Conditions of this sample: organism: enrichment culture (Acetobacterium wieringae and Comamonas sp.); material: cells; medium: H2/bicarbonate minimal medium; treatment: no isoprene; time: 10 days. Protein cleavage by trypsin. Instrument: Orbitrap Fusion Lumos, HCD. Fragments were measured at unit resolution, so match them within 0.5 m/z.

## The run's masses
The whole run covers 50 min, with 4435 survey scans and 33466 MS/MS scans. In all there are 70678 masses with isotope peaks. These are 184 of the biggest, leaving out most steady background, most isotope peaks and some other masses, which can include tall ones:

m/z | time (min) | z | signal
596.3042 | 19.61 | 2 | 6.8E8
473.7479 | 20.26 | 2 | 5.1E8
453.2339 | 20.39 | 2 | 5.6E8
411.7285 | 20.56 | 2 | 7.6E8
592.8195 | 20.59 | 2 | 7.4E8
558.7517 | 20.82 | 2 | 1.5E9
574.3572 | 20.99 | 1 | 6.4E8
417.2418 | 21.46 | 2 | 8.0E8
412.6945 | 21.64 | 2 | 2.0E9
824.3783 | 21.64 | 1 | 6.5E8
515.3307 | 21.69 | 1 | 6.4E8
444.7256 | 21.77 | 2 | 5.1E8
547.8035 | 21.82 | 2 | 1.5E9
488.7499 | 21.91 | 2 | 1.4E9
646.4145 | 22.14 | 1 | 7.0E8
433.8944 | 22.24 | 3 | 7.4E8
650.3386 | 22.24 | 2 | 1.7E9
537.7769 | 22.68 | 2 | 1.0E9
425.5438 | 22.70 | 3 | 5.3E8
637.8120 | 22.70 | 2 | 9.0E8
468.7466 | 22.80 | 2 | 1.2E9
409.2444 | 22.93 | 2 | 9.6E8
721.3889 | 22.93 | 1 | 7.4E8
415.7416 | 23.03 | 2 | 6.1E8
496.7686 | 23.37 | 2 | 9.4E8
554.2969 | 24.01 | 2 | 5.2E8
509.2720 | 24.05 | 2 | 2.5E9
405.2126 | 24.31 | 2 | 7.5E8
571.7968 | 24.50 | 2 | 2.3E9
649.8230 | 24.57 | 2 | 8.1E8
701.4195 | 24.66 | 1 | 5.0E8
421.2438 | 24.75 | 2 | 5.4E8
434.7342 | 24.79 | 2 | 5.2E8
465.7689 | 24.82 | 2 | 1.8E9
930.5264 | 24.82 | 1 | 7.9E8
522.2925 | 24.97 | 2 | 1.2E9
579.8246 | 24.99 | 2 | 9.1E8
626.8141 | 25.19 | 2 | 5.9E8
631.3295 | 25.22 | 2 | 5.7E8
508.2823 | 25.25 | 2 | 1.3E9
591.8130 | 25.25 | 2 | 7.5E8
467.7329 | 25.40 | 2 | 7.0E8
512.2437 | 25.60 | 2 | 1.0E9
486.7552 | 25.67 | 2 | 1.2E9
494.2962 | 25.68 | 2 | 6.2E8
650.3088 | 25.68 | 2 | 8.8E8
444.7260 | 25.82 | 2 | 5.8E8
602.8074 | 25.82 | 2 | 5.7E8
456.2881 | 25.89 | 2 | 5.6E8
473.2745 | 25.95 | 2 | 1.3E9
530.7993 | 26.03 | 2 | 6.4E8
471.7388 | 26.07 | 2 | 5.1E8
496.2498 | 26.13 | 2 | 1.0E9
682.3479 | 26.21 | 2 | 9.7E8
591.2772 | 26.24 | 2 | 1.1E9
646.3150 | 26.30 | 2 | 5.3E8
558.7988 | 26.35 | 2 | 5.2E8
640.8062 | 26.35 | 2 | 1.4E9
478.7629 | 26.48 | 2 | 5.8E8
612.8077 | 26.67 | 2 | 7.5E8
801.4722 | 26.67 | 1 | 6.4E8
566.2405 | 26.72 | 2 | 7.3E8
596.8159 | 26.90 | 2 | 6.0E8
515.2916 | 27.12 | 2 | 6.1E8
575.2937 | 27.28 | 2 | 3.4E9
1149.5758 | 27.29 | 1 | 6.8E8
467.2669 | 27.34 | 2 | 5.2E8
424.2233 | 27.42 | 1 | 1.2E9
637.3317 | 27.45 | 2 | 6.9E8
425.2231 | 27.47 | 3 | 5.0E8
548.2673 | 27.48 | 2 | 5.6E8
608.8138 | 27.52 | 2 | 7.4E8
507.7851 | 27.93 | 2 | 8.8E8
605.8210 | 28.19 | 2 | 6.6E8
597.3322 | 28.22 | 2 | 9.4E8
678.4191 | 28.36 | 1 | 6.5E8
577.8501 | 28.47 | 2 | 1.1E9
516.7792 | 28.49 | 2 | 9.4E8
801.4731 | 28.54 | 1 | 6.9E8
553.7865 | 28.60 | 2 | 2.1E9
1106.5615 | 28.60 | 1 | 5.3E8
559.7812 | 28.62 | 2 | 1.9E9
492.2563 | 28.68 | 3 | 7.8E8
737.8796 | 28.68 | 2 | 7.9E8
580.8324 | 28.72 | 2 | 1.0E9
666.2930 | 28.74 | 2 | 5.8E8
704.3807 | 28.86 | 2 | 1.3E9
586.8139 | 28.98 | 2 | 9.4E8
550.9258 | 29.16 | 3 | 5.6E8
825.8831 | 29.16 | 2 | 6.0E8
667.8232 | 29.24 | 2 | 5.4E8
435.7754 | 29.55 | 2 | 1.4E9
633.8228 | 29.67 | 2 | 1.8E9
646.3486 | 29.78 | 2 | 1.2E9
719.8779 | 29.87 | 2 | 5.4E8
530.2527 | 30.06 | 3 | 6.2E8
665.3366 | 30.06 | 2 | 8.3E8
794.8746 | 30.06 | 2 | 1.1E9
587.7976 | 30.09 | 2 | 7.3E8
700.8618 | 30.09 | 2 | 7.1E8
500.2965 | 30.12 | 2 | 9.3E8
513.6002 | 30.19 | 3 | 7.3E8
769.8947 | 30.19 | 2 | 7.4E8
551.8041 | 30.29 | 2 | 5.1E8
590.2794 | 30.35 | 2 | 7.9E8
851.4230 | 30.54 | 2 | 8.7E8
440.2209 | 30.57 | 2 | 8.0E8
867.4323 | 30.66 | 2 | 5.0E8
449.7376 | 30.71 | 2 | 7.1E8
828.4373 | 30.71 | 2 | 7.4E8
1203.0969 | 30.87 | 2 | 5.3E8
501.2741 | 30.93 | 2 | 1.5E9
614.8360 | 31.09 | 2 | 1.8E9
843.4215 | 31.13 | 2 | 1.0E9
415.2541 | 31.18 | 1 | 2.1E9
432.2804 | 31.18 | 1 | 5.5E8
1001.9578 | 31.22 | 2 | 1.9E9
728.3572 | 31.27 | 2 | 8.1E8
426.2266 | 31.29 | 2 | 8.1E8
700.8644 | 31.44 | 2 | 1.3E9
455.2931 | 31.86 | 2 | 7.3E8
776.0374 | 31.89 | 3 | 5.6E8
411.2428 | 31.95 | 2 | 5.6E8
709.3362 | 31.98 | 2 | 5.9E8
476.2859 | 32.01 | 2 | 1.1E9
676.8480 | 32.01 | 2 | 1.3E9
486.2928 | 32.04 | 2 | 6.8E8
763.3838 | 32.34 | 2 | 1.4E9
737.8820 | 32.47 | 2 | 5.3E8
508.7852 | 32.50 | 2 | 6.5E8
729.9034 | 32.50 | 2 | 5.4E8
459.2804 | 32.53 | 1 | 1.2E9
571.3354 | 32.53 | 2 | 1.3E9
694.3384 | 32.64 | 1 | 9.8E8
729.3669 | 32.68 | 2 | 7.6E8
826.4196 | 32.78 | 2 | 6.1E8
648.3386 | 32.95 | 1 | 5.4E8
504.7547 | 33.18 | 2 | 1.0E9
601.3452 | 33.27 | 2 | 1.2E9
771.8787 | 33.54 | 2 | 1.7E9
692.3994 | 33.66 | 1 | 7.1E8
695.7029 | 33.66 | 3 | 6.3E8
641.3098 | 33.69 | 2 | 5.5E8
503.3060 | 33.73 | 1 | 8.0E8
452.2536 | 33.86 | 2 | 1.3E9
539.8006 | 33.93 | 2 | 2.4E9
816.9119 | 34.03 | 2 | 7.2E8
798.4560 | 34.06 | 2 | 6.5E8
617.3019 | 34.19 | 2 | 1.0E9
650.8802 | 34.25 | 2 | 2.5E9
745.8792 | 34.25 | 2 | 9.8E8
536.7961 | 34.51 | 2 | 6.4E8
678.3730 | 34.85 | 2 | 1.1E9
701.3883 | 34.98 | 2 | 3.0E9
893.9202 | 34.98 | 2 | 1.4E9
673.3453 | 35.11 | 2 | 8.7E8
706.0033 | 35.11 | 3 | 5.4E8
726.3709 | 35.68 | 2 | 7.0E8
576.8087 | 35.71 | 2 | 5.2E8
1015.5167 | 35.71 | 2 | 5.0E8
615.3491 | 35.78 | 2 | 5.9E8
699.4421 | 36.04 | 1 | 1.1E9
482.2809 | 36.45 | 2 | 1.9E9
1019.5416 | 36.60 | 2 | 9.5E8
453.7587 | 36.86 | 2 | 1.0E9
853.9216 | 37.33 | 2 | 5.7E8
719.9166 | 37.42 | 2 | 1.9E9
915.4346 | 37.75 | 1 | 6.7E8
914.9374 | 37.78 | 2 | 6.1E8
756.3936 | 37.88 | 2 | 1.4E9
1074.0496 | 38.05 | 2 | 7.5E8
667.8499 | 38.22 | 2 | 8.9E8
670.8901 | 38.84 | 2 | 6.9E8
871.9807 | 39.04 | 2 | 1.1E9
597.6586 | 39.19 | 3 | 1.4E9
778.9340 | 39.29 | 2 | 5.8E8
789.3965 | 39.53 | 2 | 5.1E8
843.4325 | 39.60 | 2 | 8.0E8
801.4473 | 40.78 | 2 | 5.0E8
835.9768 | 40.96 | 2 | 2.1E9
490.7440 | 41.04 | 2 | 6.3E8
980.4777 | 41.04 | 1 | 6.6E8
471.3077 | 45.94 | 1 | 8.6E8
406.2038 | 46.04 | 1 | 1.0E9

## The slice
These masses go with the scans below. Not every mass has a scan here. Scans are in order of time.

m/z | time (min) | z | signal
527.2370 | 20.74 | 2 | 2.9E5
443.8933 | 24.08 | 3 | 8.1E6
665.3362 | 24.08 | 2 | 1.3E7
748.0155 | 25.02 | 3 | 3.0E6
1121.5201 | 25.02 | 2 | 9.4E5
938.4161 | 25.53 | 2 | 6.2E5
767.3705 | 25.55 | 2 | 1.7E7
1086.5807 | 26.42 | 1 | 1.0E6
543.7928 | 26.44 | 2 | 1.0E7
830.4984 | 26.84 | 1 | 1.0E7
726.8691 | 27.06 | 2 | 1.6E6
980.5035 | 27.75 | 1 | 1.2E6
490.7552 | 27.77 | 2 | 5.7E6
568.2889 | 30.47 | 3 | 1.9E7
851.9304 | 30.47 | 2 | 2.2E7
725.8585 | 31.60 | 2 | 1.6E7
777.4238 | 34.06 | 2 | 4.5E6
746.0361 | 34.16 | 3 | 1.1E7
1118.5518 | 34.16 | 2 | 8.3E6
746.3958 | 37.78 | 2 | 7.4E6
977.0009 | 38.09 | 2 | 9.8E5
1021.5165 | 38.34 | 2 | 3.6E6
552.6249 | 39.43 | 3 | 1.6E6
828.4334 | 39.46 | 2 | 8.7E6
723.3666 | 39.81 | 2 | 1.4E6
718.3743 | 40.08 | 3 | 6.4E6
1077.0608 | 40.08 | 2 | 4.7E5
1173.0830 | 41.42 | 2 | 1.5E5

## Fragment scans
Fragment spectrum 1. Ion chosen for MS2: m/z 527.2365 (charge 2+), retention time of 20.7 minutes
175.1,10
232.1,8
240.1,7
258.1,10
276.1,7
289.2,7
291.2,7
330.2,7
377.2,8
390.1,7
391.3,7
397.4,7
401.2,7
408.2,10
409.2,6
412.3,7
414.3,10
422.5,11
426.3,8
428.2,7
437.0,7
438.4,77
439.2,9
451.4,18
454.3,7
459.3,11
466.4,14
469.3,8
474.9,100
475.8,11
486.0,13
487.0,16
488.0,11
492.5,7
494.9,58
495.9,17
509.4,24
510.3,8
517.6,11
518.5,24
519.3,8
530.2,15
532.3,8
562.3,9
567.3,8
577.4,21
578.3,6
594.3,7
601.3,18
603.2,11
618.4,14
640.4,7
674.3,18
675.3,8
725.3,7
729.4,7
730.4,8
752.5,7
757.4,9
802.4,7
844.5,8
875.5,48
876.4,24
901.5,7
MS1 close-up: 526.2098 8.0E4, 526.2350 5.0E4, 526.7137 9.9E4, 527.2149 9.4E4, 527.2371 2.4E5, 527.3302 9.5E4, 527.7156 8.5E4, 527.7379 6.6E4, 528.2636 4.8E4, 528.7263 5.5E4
Top hit: none found

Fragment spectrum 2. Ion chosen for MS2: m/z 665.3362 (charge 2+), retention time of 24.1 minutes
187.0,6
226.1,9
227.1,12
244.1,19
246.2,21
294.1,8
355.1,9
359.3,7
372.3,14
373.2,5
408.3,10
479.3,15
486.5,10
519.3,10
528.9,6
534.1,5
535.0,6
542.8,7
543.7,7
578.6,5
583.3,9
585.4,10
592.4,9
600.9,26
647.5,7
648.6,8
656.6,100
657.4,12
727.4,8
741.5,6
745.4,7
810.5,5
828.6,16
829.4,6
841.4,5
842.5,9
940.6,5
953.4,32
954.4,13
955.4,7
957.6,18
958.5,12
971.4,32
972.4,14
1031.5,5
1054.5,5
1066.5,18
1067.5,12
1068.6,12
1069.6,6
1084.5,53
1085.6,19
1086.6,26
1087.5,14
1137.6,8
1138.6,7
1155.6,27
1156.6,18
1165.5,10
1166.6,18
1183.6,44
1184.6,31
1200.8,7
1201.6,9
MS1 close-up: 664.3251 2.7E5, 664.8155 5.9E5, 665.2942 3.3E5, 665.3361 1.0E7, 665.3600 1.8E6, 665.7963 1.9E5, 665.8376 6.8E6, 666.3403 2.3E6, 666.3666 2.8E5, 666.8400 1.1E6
Top hit: ENEESRPELVK
ID confidence: very strong, 99%
Other candidates: nothing close
Marked peaks: 246.2 y2 +VK, 359.3 y3 +L, 585.4 y5 +PE, 741.5 y6 +R, 828.6 y7 +S, 957.6 y8 +E, 479.3 y8^2, 1086.6 y9 +E, 600.9 y10^2 +N, 244.1 b2 +EN, 745.4 b6, 842.5 b7 +P, 971.4 b8 +E, 1084.5 b9 +L, 542.8 b9^2, 1183.6 b10 +V, 810.5 y7-H2O, 940.6 y8-NH3, 226.1 b2-H2O, 227.1 b2-NH3, 355.1 b3-H2O, 727.4 b6-H2O, 953.4 b8-H2O, 1066.5 b9-H2O, 1165.5 b10-H2O, 1166.6 b10-NH3, 1155.6 a10, 656.6 prec-H2O^2, 829.4 y7 M+1, 958.5 y8 M+1, 972.4 b8 M+1, 1085.6 b9 M+1, 1087.5 y9 M+1, 1184.6 b10 M+1

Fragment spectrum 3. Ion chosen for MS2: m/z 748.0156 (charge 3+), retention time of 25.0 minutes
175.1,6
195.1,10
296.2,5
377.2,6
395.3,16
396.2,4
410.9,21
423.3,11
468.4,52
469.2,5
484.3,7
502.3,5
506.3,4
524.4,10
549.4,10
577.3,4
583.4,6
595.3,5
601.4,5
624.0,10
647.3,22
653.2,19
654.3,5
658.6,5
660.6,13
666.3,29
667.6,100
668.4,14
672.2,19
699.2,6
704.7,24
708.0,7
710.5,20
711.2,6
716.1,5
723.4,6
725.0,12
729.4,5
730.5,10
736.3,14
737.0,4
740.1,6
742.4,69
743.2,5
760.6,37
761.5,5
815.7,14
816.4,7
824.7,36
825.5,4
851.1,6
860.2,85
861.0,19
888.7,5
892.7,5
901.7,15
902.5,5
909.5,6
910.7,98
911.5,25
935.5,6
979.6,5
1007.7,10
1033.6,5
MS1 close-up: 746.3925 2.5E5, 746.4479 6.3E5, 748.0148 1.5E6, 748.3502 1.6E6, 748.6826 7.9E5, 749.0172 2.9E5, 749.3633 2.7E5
Top hit: IDGHTAQADSPVDDRDLSSSR
ID confidence: very strong, 99%
Other candidates: nothing close
Marked peaks: 549.4 y5, 935.5 y8 +DRD, 468.4 y8^2, 624.0 y11^2 +PVD, 667.6 y12^2 +S, 725.0 y13^2 +D, 760.6 y14^2 +A, 824.7 y15^2 +Q, 860.2 y16^2 +A, 910.7 y17^2 +T, 653.2 y18^3 +H, 1007.7 y19^2 +G, 672.2 y19^3, 710.5 y20^3 +D, 423.3 b4, 524.4 b5 +T, 595.3 b6 +A, 723.4 b7 +Q, 909.5 b9 +AD, 506.3 b5-H2O, 577.3 b6-H2O, 395.3 a4, 647.3 y6-NH3 or y18-H2O^3, 742.4 prec-H2O^3

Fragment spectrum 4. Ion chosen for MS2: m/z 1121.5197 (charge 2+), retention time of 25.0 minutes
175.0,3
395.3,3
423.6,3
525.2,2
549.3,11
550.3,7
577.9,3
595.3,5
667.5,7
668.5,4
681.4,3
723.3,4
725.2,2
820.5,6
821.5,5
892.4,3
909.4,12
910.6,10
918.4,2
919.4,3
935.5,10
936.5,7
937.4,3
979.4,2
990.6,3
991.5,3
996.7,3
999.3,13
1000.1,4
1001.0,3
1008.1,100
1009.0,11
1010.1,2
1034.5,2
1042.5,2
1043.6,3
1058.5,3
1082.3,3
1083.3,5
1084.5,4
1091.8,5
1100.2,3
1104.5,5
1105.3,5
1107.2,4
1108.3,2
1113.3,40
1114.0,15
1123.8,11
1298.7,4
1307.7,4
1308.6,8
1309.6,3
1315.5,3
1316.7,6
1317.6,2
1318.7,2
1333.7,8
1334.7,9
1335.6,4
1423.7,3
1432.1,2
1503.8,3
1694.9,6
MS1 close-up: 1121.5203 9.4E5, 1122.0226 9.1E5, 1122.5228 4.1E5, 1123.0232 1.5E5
The same neutral mass as scan 3, at another charge and at about the same time. Recurring here: scan 3's b6, b7, b9, y5, y8 and y12^2.
Top hit: IDGHTAQADSPVDDRDLSSSR
ID confidence: very strong, 99%
Other candidates: nothing close
Marked peaks: 549.3 y5, 820.5 y7 +RD, 935.5 y8 +D, 1333.7 y12, 667.5 y12^2, 595.3 b6, 723.3 b7 +Q, 909.4 b9 +AD, 1307.7 b13, 918.4 y8-NH3, 1316.7 y12-NH3, 892.4 b9-NH3, 979.4 b10-NH3, 395.3 a4, 936.5 y8 M+1, 1317.6 y12-NH3 M+1

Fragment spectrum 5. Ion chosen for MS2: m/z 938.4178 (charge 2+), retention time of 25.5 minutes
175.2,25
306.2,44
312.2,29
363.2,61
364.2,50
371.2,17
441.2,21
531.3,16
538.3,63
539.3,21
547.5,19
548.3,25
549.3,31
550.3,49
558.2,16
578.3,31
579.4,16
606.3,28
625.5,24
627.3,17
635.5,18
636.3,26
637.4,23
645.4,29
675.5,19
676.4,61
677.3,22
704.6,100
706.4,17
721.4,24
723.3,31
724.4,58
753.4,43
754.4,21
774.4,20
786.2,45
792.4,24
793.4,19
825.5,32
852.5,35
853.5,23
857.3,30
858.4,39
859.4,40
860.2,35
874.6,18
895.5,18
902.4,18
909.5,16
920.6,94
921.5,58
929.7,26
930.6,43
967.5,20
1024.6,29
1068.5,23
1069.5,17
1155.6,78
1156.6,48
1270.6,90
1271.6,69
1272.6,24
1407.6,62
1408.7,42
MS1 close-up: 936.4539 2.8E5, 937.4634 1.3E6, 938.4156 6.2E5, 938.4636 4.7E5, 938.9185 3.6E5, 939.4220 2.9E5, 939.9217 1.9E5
Top hit: SAFYHDSTDVTNPEHR
ID confidence: very strong, 99%
Other candidates: nothing close
Marked peaks: 175.2 y1 +R, 312.2 y2 +H, 441.2 y3 +E, 538.3 y4 +P, 753.4 y6 +TN, 852.5 y7 +V, 967.5 y8 +D, 1068.5 y9 +T, 1155.6 y10 +S, 1270.6 y11 +D, 1407.6 y12 +H, 704.6 y12^2, 786.2 y13^2 +Y, 859.4 y14^2 +F, 306.2 b3 +SAF, 606.3 b5 +YH, 721.4 b6 +D, 909.5 b8 +ST, 1024.6 b9 +D, 578.3 y10^2 or a5, 929.7 prec-H2O^2, 539.3 y4 M+1, 754.4 y6 M+1, 853.5 y7 M+1, 1069.5 y9 M+1, 1156.6 y10 M+1, 1271.6 y11 M+1, 1408.7 y12 M+1

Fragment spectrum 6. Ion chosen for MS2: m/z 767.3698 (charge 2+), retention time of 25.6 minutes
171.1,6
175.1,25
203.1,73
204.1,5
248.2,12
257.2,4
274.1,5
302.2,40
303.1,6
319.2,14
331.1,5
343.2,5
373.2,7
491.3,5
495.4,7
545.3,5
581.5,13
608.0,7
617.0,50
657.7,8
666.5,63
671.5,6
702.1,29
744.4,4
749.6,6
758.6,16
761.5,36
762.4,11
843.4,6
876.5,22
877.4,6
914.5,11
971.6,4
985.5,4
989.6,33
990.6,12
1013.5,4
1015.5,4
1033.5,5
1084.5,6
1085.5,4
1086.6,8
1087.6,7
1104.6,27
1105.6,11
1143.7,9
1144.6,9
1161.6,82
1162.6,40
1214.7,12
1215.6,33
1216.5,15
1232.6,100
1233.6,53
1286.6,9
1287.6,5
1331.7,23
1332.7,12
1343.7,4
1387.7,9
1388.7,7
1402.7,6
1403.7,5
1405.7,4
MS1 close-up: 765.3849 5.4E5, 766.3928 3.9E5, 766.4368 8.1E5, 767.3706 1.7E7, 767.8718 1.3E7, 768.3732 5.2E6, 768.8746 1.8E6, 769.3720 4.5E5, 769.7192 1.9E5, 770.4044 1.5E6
Top hit: MAVAGDLDNRGDATK
ID confidence: very strong, 99%
Other candidates: nothing close
Marked peaks: 248.2 y2 +TK, 319.2 y3 +A, 491.3 y5 +GD, 761.5 y7 +NR, 876.5 y8 +D, 989.6 y9 +L, 495.4 y9^2, 1104.6 y10 +D, 1161.6 y11 +G, 581.5 y11^2, 1232.6 y12 +A, 617.0 y12^2, 1331.7 y13 +V, 666.5 y13^2, 1402.7 y14 +A, 702.1 y14^2, 203.1 b2 +MA, 302.2 b3 +V, 373.2 b4 +A, 545.3 b6 +GD, 1215.6 b12, 1286.6 b13 +A, 1387.7 b14 +T, 744.4 y7-NH3, 971.6 y9-H2O, 1086.6 y10-H2O, 1143.7 y11-H2O, 1144.6 y11-NH3, 1214.7 y12-H2O, 175.1 a2, 274.1 a3, 1015.5 a10, 758.6 prec-H2O^2, 762.4 y7 M+1, 877.4 y8 M+1, 990.6 y9 M+1, 1105.6 y10 M+1, 1162.6 y11 M+1, 1216.5 b12 M+1, 1233.6 y12 M+1, 1287.6 b13 M+1, 1332.7 y13 M+1, 1388.7 b14 M+1, 1403.7 y14 M+1

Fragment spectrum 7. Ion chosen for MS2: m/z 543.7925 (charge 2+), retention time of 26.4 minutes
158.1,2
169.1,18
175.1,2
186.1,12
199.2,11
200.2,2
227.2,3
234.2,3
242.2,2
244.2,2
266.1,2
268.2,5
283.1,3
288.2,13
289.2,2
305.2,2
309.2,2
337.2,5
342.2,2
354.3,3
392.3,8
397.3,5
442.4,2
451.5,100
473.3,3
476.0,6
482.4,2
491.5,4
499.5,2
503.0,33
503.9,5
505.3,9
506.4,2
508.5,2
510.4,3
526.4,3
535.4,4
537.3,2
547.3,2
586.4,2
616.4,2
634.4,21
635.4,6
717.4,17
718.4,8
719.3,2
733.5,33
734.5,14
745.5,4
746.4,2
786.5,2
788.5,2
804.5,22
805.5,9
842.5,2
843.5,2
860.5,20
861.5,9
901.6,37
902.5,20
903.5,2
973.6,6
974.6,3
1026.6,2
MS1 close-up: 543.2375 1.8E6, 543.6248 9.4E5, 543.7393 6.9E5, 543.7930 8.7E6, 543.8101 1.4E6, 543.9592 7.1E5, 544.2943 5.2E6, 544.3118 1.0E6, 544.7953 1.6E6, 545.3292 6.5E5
Top hit: ANPAVEISASK
ID confidence: very strong, 99%
Other candidates: nothing close
Marked peaks: 234.2 y2 +SK, 305.2 y3 +A, 392.3 y4 +S, 505.3 y5 +I, 634.4 y6 +E, 733.5 y7 +V, 804.5 y8 +A, 901.6 y9 +P, 451.5 y9^2, 186.1 b2 +AN, 283.1 b3 +P, 354.3 b4 +A, 288.2 y3-NH3, 616.4 y6-H2O, 786.5 y8-H2O, 169.1 b2-NH3, 266.1 b3-NH3, 337.2 b4-NH3, 158.1 a2, 506.4 y5 M+1, 635.4 y6 M+1, 734.5 y7 M+1, 805.5 y8 M+1, 902.5 y9 M+1

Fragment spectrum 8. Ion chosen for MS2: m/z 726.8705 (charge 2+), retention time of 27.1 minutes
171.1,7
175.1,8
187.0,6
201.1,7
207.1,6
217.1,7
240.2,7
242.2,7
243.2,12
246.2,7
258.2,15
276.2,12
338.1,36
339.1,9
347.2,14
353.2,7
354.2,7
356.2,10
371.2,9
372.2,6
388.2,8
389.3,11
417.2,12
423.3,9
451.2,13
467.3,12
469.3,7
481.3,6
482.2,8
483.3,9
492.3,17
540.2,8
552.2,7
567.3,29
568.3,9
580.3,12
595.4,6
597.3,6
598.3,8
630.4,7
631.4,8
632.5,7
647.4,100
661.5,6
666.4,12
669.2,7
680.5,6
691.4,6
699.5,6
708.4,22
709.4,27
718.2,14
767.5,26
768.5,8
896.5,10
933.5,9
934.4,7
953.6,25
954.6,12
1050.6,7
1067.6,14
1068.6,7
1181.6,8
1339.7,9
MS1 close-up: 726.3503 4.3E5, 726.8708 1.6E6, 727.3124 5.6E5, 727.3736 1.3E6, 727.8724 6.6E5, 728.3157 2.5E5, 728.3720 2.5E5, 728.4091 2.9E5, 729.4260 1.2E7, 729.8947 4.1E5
Top hit: IGTNNGETVGYTVK
ID confidence: very strong, 99%
Other candidates: nothing close
Marked peaks: 246.2 y2 +VK, 347.2 y3 +T, 567.3 y5 +GY, 666.4 y6 +V, 767.5 y7 +T, 896.5 y8 +E, 953.6 y9 +G, 1067.6 y10 +N, 1181.6 y11 +N, 1339.7 y13 +GT, 171.1 b2 +IG, 492.3 y4-H2O, 1050.6 y10-NH3, 482.2 b5-H2O, 483.3 b5-NH3, 540.2 b6-NH3, 718.2 prec-H2O^2, 568.3 y5 M+1, 768.5 y7 M+1, 954.6 y9 M+1, 1068.6 y10 M+1

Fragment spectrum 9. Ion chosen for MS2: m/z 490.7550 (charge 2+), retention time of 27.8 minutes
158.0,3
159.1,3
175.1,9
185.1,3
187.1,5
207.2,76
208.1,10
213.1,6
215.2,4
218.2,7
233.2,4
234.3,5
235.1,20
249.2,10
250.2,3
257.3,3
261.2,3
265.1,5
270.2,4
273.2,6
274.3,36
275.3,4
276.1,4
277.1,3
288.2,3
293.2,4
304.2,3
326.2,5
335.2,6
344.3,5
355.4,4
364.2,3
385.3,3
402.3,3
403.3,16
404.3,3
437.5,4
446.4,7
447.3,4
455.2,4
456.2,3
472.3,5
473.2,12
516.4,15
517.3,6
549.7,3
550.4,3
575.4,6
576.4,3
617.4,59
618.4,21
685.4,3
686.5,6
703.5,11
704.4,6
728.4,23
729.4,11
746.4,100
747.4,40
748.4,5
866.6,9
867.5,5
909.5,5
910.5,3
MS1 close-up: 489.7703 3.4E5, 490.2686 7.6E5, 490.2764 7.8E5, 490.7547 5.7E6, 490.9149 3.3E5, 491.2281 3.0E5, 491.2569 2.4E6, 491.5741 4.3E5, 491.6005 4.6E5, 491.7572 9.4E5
Top hit: AYETIEVR
ID confidence: very strong, 99%
Other candidates: nothing close
Marked peaks: 175.1 y1 +R, 274.3 y2 +V, 403.3 y3 +E, 516.4 y4 +I, 617.4 y5 +T, 746.4 y6 +E, 909.5 y7 +Y, 235.1 b2 +AY, 364.2 b3 +E, 257.3 y2-NH3, 385.3 y3-H2O, 728.4 y6-H2O, 207.2 a2, 550.4 a5, 404.3 y3 M+1, 517.3 y4 M+1, 618.4 y5 M+1, 747.4 y6 M+1, 910.5 y7 M+1

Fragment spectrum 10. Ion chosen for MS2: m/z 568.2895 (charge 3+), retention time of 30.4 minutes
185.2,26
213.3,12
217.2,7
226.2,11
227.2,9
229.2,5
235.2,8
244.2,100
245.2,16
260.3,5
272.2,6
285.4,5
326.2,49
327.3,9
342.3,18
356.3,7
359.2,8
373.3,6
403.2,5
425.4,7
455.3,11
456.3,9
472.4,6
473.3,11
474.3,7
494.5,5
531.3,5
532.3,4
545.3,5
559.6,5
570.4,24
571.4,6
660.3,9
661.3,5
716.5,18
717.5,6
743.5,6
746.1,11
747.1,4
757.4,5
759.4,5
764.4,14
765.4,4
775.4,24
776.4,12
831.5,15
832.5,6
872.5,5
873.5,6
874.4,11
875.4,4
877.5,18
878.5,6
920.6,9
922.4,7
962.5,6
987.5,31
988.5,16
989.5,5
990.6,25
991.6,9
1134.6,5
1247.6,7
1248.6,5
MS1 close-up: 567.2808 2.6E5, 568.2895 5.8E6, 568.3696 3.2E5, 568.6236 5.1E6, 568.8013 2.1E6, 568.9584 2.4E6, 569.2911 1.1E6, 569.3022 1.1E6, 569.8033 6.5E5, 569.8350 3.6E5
Top hit: IVKDETGEDFPLDPK
ID confidence: very strong, 99%
Other candidates: nothing close
Marked peaks: 244.2 y2 +PK, 359.2 y3 +D, 472.4 y4 +L, 285.4 y5^2 +P, 716.5 y6 +F, 831.5 y7 +D, 1247.6 y11, 746.1 y13^2 +KD, 213.3 b2 +IV, 743.5 b7, 872.5 b8 +E, 987.5 b9 +D, 494.5 b9^2, 1134.6 b10 +F, 226.2 y2-H2O, 342.3 y3-NH3, 455.3 y4-NH3, 185.2 a2, 717.5 y6 M+1, 832.5 y7 M+1, 988.5 b9 M+1, 1248.6 y11 M+1

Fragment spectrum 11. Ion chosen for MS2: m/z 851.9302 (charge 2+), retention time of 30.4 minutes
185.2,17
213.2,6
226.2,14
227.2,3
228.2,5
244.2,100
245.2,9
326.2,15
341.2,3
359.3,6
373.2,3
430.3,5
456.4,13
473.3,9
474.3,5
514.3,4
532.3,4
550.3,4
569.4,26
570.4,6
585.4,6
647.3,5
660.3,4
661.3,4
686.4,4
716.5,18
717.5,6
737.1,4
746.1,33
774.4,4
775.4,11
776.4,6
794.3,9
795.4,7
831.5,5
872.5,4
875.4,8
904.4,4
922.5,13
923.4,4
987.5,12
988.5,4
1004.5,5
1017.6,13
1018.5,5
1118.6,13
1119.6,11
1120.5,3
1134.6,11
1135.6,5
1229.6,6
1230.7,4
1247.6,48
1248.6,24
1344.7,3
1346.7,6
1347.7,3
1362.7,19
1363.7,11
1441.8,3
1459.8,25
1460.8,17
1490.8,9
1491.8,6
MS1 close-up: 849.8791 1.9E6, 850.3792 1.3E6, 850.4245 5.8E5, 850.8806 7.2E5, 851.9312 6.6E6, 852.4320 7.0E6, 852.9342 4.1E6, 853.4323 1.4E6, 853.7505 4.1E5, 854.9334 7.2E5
Same neutral mass as scan 10, at another charge and at about the same time. Recurring here: scan 10's b9, b10, y2, y3, y6, y7, y11 and y13^2.
Top hit: IVKDETGEDFPLDPK
ID confidence: very strong, 99%
Other candidates: nothing close
Marked peaks: 244.2 y2 +PK, 359.3 y3 +D, 569.4 y5 +PL, 716.5 y6 +F, 831.5 y7 +D, 1017.6 y9 +GE, 1118.6 y10 +T, 1247.6 y11 +E, 1362.7 y12 +D, 1490.8 y13 +K, 746.1 y13^2, 213.2 b2 +IV, 456.4 b4 +KD, 585.4 b5 +E, 686.4 b6 +T, 872.5 b8 +GE, 987.5 b9 +D, 1134.6 b10 +F, 1459.8 b13 +PLD, 226.2 y2-H2O, 1229.6 y11-H2O, 1441.8 b13-H2O, 185.2 a2, 570.4 y5 M+1, 717.5 y6 M+1, 988.5 b9 M+1, 1018.5 y9 M+1, 1119.6 y10 M+1, 1135.6 b10 M+1, 1248.6 y11 M+1, 1363.7 y12 M+1, 1460.8 b13 M+1, 1491.8 y13 M+1

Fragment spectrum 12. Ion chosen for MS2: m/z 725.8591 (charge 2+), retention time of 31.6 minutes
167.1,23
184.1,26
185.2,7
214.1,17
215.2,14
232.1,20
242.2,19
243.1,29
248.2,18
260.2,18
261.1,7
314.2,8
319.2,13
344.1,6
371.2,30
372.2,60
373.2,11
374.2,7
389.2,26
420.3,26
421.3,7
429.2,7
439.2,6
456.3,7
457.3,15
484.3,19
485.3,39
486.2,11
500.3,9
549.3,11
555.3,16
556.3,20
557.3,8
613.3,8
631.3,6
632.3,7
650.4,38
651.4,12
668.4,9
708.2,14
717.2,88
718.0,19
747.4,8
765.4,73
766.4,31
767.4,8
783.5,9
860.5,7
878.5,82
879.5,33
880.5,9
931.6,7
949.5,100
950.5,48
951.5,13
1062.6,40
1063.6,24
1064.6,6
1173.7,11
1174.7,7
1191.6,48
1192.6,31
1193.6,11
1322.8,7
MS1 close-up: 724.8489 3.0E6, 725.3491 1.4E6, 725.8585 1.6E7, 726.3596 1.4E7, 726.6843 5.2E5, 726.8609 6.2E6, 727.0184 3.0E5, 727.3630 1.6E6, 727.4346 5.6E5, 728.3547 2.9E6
Top hit: QMELAIDTETATK
ID confidence: very strong, 99%
Other candidates: nothing close
Marked peaks: 248.2 y2 +TK, 319.2 y3 +A, 420.3 y4 +T, 549.3 y5 +E, 650.4 y6 +T, 765.4 y7 +D, 878.5 y8 +I, 949.5 y9 +A, 1062.6 y10 +L, 1191.6 y11 +E, 1322.8 y12 +M, 260.2 b2 +QM, 389.2 b3 +E, 632.3 y6-H2O, 747.4 y7-H2O, 860.5 y8-H2O, 931.6 y9-H2O, 1173.7 y11-H2O, 242.2 b2-H2O, 243.1 b2-NH3, 371.2 b3-H2O, 372.2 b3-NH3, 484.3 b4-H2O, 485.3 b4-NH3, 555.3 b5-H2O, 556.3 b5-NH3, 668.4 b6-H2O, 783.5 b7-H2O, 232.1 a2, 717.2 prec-H2O^2, 373.2 b3-NH3 M+1, 421.3 y4 M+1, 486.2 b4-NH3 M+1, 557.3 b5-NH3 M+1, 651.4 y6 M+1, 766.4 y7 M+1, 879.5 y8 M+1, 950.5 y9 M+1, 1063.6 y10 M+1, 1192.6 y11 M+1

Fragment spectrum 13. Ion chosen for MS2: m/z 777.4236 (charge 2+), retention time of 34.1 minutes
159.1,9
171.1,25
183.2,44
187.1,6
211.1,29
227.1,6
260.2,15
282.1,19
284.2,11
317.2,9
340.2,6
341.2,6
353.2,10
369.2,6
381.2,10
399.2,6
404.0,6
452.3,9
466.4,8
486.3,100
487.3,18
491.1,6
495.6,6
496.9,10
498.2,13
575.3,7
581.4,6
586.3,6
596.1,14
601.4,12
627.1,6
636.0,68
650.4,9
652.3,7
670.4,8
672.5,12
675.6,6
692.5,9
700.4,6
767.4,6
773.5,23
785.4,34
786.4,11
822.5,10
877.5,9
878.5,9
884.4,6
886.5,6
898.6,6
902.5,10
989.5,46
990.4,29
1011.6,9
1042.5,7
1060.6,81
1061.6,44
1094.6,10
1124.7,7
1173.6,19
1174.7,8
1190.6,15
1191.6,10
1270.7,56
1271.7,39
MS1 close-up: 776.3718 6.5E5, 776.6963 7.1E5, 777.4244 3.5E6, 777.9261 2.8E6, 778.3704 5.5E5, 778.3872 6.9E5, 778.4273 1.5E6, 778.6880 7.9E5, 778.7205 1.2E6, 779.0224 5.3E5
Top hit: VALPIASETADPEIK
ID confidence: very strong, 99%
Other candidates: nothing close
Marked peaks: 260.2 y2 +IK, 486.3 y4 +PE, 601.4 y5 +D, 672.5 y6 +A, 773.5 y7 +T, 902.5 y8 +E, 989.5 y9 +S, 1060.6 y10 +A, 1173.6 y11 +I, 1270.7 y12 +P, 636.0 y12^2, 692.5 y13^2 +L, 171.1 b2 +VA, 284.2 b3 +L, 381.2 b4 +P, 652.3 b7 +IAS, 884.4 y8-H2O, 1042.5 y10-H2O, 353.2 a4, 466.4 a5, 487.3 y4 M+1, 990.4 y9 M+1, 1061.6 y10 M+1, 1174.7 y11 M+1, 1271.7 y12 M+1

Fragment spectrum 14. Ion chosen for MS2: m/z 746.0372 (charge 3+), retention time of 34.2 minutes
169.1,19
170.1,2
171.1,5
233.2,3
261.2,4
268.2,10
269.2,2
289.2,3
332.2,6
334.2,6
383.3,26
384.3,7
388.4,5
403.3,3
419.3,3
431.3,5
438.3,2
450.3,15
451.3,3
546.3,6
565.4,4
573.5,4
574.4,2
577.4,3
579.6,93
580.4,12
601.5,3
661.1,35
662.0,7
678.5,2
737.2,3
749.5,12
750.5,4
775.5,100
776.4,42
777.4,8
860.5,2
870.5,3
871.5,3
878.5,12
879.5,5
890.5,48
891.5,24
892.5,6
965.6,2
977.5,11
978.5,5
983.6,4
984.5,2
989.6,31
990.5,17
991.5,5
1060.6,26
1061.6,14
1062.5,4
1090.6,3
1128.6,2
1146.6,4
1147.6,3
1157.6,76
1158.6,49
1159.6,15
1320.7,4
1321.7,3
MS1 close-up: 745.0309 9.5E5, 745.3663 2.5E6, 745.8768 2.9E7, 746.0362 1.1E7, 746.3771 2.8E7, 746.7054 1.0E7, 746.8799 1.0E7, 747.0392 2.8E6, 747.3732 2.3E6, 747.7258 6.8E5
Top hit: EKDPALSEIYIVEGDSAGGSAK
ID confidence: strong, 90%
Other candidates: nothing close
Marked peaks: 419.3 y5, 577.4 y7 +SA, 289.2 y7^2, 749.5 y9 +GD, 878.5 y10 +E, 977.5 y11 +V, 1090.6 y12 +I, 989.6 y20^2, 870.5 b8, 983.6 b9 +I, 1146.6 b10 +Y, 860.5 y10-H2O, 965.6 b9-H2O, 1128.6 b10-H2O, 750.5 y9 M+1, 879.5 y10 M+1, 978.5 y11 M+1, 984.5 b9 M+1, 1147.6 b10 M+1

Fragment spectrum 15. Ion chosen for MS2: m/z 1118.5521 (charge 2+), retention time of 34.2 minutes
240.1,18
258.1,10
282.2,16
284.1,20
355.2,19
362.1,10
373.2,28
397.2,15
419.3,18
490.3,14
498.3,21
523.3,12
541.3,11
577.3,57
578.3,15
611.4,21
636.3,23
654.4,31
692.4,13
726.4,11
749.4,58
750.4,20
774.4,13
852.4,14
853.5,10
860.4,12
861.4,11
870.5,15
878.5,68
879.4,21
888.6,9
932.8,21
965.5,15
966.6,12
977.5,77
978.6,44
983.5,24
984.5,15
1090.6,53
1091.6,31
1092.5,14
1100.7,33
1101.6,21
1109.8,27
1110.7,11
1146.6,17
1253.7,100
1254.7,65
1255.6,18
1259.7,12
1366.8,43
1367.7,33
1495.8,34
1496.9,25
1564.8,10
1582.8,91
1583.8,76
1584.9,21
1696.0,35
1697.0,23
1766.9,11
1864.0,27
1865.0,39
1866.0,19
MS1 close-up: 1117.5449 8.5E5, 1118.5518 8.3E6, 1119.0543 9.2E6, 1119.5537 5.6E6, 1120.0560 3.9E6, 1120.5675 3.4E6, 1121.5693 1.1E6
The same neutral mass as scan 14, in a different charge state and at about the same time. Shared peaks include that scan's b9, b10, y5, y7, y9, y10, y11 and y12.
Top hit: EKDPALSEIYIVEGDSAGGSAK
ID confidence: very strong, 99%
Other candidates: nothing close
Marked peaks: 362.1 y4, 419.3 y5 +G, 490.3 y6 +A, 577.3 y7 +S, 692.4 y8 +D, 749.4 y9 +G, 878.5 y10 +E, 977.5 y11 +V, 1090.6 y12 +I, 1253.7 y13 +Y, 1366.8 y14 +I, 1495.8 y15 +E, 1582.8 y16 +S, 1696.0 y17 +L, 1766.9 y18 +A, 1864.0 y19 +P, 932.8 y19^2, 258.1 b2 +EK, 373.2 b3 +D, 541.3 b5 +PA, 654.4 b6 +L, 870.5 b8 +SE, 983.5 b9 +I, 1146.6 b10 +Y, 1259.7 b11 +I, 860.4 y10-H2O, 1564.8 y16-H2O, 240.1 b2-H2O, 355.2 b3-H2O, 523.3 b5-H2O, 636.3 b6-H2O, 852.4 b8-H2O, 965.5 b9-H2O, 1109.8 prec-H2O^2, 578.3 y7 M+1, 750.4 y9 M+1, 879.4 y10 M+1, 978.6 y11 M+1, 984.5 b9 M+1, 1091.6 y12 M+1, 1254.7 y13 M+1, 1367.7 y14 M+1, 1496.9 y15 M+1, 1583.8 y16 M+1, 1697.0 y17 M+1

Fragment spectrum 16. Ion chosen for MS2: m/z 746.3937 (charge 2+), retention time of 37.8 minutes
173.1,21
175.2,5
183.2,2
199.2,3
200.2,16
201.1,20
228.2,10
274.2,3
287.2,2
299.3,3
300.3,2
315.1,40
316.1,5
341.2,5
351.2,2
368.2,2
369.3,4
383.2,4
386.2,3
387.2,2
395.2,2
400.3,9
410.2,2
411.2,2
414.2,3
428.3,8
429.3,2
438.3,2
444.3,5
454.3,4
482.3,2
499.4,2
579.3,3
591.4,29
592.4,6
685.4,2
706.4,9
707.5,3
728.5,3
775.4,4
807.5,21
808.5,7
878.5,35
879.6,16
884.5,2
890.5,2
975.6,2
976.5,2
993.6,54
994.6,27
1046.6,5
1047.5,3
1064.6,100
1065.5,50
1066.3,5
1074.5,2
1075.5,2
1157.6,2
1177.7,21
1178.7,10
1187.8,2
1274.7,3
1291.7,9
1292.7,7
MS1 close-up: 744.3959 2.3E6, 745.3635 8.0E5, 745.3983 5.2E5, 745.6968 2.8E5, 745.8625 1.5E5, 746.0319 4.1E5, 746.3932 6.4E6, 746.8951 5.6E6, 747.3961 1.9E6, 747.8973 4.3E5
Top hit: SLNIADATDFGIVR
ID confidence: very strong, 99%
Other candidates: nothing close
Marked peaks: 175.2 y1 +R, 274.2 y2 +V, 444.3 y4 +GI, 591.4 y5 +F, 706.4 y6 +D, 807.5 y7 +T, 878.5 y8 +A, 993.6 y9 +D, 1064.6 y10 +A, 1177.7 y11 +I, 1291.7 y12 +N, 201.1 b2 +SL, 315.1 b3 +N, 428.3 b4 +I, 499.4 b5 +A, 685.4 b7 +DA, 369.3 y3-H2O, 975.6 y9-H2O, 1046.6 y10-H2O, 1274.7 y12-NH3, 183.2 b2-H2O, 411.2 b4-NH3, 482.3 b5-NH3, 884.5 b9-NH3, 173.1 a2, 287.2 a3, 400.3 a4, 429.3 b4 M+1, 592.4 y5 M+1, 707.5 y6 M+1, 808.5 y7 M+1, 879.6 y8 M+1, 994.6 y9 M+1, 1065.5 y10 M+1, 1178.7 y11 M+1, 1292.7 y12 M+1

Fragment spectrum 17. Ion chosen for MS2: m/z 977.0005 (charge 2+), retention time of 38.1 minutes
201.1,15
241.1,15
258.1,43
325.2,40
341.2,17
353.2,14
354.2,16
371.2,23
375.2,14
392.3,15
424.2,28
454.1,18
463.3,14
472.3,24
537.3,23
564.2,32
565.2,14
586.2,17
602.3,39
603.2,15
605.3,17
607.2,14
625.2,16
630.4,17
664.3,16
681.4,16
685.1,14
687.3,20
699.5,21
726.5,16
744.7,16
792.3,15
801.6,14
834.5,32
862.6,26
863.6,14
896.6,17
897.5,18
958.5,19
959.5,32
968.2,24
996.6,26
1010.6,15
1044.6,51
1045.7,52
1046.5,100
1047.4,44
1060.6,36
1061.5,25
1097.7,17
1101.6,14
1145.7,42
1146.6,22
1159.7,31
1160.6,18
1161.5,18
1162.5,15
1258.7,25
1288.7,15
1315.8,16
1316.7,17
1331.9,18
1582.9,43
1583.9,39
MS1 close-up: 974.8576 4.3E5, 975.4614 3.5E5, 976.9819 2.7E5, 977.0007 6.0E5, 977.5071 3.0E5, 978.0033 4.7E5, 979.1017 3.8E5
Top hit: QEIPVQVLPDFGPAEGEK
ID confidence: strong, 90%
Other candidates: nothing close
Marked peaks: 630.4 y6, 687.3 y7 +G, 834.5 y8 +F, 1046.5 y10 +PD, 1159.7 y11 +L, 1258.7 y12 +V, 1582.9 y15 +PVQ, 258.1 b2 +QE, 371.2 b3 +I, 241.1 b2-NH3, 353.2 b3-H2O, 354.2 b3-NH3, 1101.6 b10-H2O, 968.2 prec-H2O^2, 1047.4 y10 M+1, 1160.6 y11 M+1, 1583.9 y15 M+1

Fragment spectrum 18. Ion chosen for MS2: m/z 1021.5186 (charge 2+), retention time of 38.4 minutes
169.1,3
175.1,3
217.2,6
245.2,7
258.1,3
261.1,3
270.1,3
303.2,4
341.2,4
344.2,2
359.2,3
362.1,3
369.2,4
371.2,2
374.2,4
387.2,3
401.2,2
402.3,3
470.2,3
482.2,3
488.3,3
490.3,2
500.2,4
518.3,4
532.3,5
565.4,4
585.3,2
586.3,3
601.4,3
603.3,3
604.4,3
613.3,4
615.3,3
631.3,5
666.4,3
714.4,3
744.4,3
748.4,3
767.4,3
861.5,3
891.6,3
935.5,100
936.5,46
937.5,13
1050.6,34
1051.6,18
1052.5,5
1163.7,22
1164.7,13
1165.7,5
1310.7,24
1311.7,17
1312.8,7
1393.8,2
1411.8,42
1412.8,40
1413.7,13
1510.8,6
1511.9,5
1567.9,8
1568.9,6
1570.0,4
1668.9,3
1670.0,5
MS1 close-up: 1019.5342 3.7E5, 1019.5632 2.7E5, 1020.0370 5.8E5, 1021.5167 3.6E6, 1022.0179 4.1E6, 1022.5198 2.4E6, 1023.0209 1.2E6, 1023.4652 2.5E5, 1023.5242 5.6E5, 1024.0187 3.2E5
Top hit: LMETGVTFIDPATTYVGAR
ID confidence: very strong, 99%
Other candidates: nothing close
Marked peaks: 175.1 y1 +R, 303.2 y3 +GA, 402.3 y4 +V, 565.4 y5 +Y, 666.4 y6 +T, 767.4 y7 +T, 935.5 y9 +PA, 1050.6 y10 +D, 1163.7 y11 +I, 1310.7 y12 +F, 1411.8 y13 +T, 1510.8 y14 +V, 1567.9 y15 +G, 1668.9 y16 +T, 245.2 b2 +LM, 374.2 b3 +E, 532.3 b5 +TG, 631.3 b6 +V, 1393.8 y13-H2O, 613.3 b6-H2O, 714.4 b7-H2O, 861.5 b8-H2O, 217.2 a2, 603.3 a6, 936.5 y9 M+1, 1051.6 y10 M+1, 1164.7 y11 M+1, 1311.7 y12 M+1, 1412.8 y13 M+1, 1511.9 y14 M+1, 1568.9 y15 M+1

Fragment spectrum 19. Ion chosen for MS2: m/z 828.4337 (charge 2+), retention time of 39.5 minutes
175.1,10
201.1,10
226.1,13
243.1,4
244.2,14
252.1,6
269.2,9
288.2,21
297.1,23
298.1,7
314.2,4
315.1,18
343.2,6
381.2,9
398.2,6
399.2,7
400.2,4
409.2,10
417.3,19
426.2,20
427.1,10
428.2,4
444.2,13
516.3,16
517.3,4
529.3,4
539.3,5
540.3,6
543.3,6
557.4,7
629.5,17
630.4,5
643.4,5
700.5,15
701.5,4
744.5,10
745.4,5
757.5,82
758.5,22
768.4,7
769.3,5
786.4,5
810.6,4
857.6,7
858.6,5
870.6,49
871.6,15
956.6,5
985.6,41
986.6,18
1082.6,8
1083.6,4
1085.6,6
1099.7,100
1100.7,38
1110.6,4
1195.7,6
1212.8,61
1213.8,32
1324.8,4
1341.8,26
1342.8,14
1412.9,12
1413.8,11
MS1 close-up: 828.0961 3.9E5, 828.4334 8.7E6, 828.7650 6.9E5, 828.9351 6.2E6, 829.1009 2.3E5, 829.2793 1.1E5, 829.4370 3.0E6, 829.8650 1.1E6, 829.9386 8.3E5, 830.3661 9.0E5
Top hit: ENAELNDLGALVEIR
ID confidence: very strong, 99%
Other candidates: nothing close
Marked peaks: 175.1 y1 +R, 288.2 y2 +I, 417.3 y3 +E, 516.3 y4 +V, 629.5 y5 +L, 700.5 y6 +A, 757.5 y7 +G, 870.6 y8 +L, 985.6 y9 +D, 1099.7 y10 +N, 1212.8 y11 +L, 1341.8 y12 +E, 1412.9 y13 +A, 244.2 b2 +EN, 315.1 b3 +A, 444.2 b4 +E, 557.4 b5 +L, 786.4 b7 +ND, 956.6 b9 +LG, 399.2 y3-H2O, 1082.6 y10-NH3, 1195.7 y11-NH3, 1324.8 y12-NH3, 226.1 b2-H2O, 297.1 b3-H2O, 426.2 b4-H2O, 539.3 b5-H2O, 540.3 b5-NH3, 768.4 b7-H2O, 529.3 a5, 643.4 a6, 517.3 y4 M+1, 630.4 y5 M+1, 701.5 y6 M+1, 758.5 y7 M+1, 871.6 y8 M+1, 986.6 y9 M+1, 1083.6 y10-NH3 M+1, 1100.7 y10 M+1, 1213.8 y11 M+1, 1342.8 y12 M+1, 1413.8 y13 M+1

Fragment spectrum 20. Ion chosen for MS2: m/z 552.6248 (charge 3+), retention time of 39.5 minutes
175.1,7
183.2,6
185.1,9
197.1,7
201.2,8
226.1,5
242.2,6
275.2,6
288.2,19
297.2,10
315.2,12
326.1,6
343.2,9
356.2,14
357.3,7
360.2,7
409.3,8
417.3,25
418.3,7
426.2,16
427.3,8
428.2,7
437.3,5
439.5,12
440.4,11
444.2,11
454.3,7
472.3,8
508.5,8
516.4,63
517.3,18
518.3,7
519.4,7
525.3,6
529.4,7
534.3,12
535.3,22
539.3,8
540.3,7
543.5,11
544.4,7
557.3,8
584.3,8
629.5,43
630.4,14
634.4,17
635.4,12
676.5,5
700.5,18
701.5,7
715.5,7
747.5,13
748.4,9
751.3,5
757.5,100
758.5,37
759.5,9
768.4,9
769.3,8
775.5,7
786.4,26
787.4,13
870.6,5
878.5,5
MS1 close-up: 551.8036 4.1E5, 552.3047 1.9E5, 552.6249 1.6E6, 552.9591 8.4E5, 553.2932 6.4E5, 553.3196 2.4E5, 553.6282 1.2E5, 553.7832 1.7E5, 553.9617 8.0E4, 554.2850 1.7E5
The same neutral mass as scan 19, at another charge and at about the same time. Recurring here: scan 19's y1, y2, y3, y4, y5, y6, y7 and y8.
Top hit: ENAELNDLGALVEIR
ID confidence: very strong, 99%
Other candidates: nothing close
Marked peaks: 175.1 y1 +R, 288.2 y2 +I, 417.3 y3 +E, 516.4 y4 +V, 629.5 y5 +L, 700.5 y6 +A, 757.5 y7 +G, 870.6 y8 +L, 315.2 b3 +ENA, 444.2 b4 +E, 557.3 b5 +L, 786.4 b7 +ND, 226.1 b2-H2O, 297.2 b3-H2O, 426.2 b4-H2O, 539.3 b5-H2O, 768.4 b7-H2O, 418.3 y3 M+1, 517.3 y4 M+1, 630.4 y5 M+1, 701.5 y6 M+1, 758.5 y7 M+1, 787.4 b7 M+1

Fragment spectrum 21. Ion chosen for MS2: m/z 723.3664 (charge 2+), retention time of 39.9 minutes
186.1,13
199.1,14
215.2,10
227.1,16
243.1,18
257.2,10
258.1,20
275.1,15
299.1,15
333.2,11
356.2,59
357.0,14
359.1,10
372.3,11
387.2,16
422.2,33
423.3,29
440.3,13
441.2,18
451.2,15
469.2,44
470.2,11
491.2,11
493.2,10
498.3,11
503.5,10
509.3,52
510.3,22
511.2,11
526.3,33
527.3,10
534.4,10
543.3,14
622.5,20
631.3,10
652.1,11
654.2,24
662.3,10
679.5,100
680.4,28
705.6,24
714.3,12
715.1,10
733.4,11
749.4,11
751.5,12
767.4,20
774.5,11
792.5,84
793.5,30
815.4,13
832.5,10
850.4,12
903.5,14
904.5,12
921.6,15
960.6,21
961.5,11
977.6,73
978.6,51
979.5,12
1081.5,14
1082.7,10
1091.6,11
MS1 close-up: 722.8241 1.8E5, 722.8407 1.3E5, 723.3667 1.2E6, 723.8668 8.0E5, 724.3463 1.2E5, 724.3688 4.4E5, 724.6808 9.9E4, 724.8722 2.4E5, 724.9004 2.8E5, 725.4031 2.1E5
Top hit: (pyro)-QDELGQLGLSFQK
ID confidence: very strong, 99%
Other candidates: nothing close
Marked peaks: 275.1 y2 +QK, 422.2 y3 +F, 509.3 y4 +S, 622.5 y5 +L, 679.5 y6 +G, 792.5 y7 +L, 977.6 y9 +GQ, 227.1 b2 +(pyro)-QD, 356.2 b3 +E, 469.2 b4 +L, 526.3 b5 +G, 767.4 b7 +QL, 257.2 y2-H2O, 774.5 y7-H2O, 903.5 y8-NH3, 451.2 b4-H2O, 749.4 b7-H2O, 199.1 a2, 441.2 a4, 498.3 a5, 714.3 prec-H2O^2, 357.0 b3 M+1, 470.2 b4 M+1, 510.3 y4 M+1, 527.3 b5 M+1, 680.4 y6 M+1, 793.5 y7 M+1, 978.6 y9 M+1

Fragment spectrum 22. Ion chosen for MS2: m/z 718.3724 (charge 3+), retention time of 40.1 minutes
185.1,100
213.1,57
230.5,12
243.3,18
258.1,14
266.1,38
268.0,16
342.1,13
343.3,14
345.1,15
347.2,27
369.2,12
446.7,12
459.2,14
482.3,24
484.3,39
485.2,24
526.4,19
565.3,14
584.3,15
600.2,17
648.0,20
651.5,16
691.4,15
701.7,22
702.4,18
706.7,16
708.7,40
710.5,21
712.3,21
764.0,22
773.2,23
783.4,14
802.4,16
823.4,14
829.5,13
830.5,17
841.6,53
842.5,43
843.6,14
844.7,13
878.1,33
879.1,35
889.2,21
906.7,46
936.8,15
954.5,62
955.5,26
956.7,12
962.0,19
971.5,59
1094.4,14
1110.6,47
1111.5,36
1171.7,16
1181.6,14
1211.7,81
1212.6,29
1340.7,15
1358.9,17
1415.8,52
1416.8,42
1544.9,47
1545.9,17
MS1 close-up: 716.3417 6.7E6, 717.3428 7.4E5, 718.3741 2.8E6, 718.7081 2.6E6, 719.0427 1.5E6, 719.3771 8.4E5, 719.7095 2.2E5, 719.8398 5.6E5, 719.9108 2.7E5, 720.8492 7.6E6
Top hit: VIEGPLEGFTGVIEEVHAEK
ID confidence: very strong, 99%
Other candidates: nothing close
Marked peaks: 347.2 y3 +AEK, 484.3 y4 +H, 712.3 y6 +EV, 841.6 y7 +E, 954.5 y8 +I, 1110.6 y10 +GV, 1211.7 y11 +T, 1358.9 y12 +F, 1415.8 y13 +G, 708.7 y13^2, 1544.9 y14 +E, 773.2 y14^2, 829.5 y15^2 +L, 878.1 y16^2 +P, 906.7 y17^2 +G, 971.5 y18^2 +E, 213.1 b2 +VI, 342.1 b3 +E, 258.1 y2-H2O, 565.3 y5-H2O, 823.4 y7-H2O, 1340.7 y12-H2O, 764.0 y14-H2O^2, 962.0 y18-H2O^2, 185.1 a2, 710.5 a7, 648.0 b13-H2O^2 or y18^3, 955.5 y8 M+1, 1111.5 y10 M+1, 1212.6 y11 M+1, 1416.8 y13 M+1, 1545.9 y14 M+1

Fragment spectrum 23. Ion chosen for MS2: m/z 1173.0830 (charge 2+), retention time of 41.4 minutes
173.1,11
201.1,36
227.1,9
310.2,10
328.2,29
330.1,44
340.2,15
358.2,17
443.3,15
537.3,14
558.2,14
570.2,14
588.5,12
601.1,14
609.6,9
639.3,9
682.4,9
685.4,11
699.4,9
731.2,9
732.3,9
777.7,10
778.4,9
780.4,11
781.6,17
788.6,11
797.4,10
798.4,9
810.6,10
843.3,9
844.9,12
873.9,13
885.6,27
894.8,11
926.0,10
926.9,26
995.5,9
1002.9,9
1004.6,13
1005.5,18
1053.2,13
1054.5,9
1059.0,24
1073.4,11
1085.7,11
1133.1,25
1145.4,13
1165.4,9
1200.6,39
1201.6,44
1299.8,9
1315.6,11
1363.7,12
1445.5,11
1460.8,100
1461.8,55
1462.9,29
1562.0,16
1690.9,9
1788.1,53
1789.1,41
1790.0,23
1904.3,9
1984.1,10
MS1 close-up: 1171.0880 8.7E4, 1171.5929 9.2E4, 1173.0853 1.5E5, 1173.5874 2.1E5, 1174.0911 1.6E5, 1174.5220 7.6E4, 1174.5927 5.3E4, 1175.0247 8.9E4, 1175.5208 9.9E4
Top hit: SIELDPETPYPVINLMEEQK
ID confidence: very strong, 99%
Other candidates: nothing close
Marked peaks: 1004.6 y8, 1200.6 y10 +PV, 601.1 y10^2, 1363.7 y11 +Y, 682.4 y11^2, 1460.8 y12 +P, 731.2 y12^2, 1562.0 y13 +T, 781.6 y13^2, 1690.9 y14 +E, 1788.1 y15 +P, 894.8 y15^2, 1073.4 y18^2 +ELD, 201.1 b2 +SI, 330.1 b3 +E, 443.3 b4 +L, 558.2 b5 +D, 885.6 b8 +PET, 1145.4 b10 +PY, 1085.7 y9-H2O, 173.1 a2, 1461.8 y12 M+1, 1789.1 y15 M+1

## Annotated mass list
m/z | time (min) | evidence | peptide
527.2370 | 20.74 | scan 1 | unassigned
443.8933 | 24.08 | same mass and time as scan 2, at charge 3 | ENEESRPELVK
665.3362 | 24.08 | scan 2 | ENEESRPELVK
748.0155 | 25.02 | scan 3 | IDGHTAQADSPVDDRDLSSSR
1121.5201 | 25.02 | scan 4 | IDGHTAQADSPVDDRDLSSSR
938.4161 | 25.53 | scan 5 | SAFYHDSTDVTNPEHR
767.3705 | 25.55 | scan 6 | MAVAGDLDNRGDATK
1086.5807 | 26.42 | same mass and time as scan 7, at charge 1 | ANPAVEISASK
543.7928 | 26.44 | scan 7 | ANPAVEISASK
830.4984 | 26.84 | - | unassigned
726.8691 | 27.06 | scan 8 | IGTNNGETVGYTVK
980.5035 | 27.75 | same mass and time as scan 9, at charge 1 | AYETIEVR
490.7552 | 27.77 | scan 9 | AYETIEVR
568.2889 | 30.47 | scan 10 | IVKDETGEDFPLDPK
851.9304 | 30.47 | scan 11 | IVKDETGEDFPLDPK
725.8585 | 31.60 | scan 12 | QMELAIDTETATK
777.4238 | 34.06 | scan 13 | VALPIASETADPEIK
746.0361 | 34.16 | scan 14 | EKDPALSEIYIVEGDSAGGSAK
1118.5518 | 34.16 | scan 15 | EKDPALSEIYIVEGDSAGGSAK
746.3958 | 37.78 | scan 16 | SLNIADATDFGIVR
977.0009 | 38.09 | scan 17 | QEIPVQVLPDFGPAEGEK
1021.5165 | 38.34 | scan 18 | LMETGVTFIDPATTYVGAR
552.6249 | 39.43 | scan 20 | ENAELNDLGALVEIR
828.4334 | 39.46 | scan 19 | ENAELNDLGALVEIR
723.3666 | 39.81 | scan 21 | (pyro)-QDELGQLGLSFQK
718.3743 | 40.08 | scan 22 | VIEGPLEGFTGVIEEVHAEK
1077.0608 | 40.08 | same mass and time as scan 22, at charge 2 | VIEGPLEGFTGVIEEVHAEK
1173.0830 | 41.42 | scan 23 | SIELDPETPYPVINLMEEQK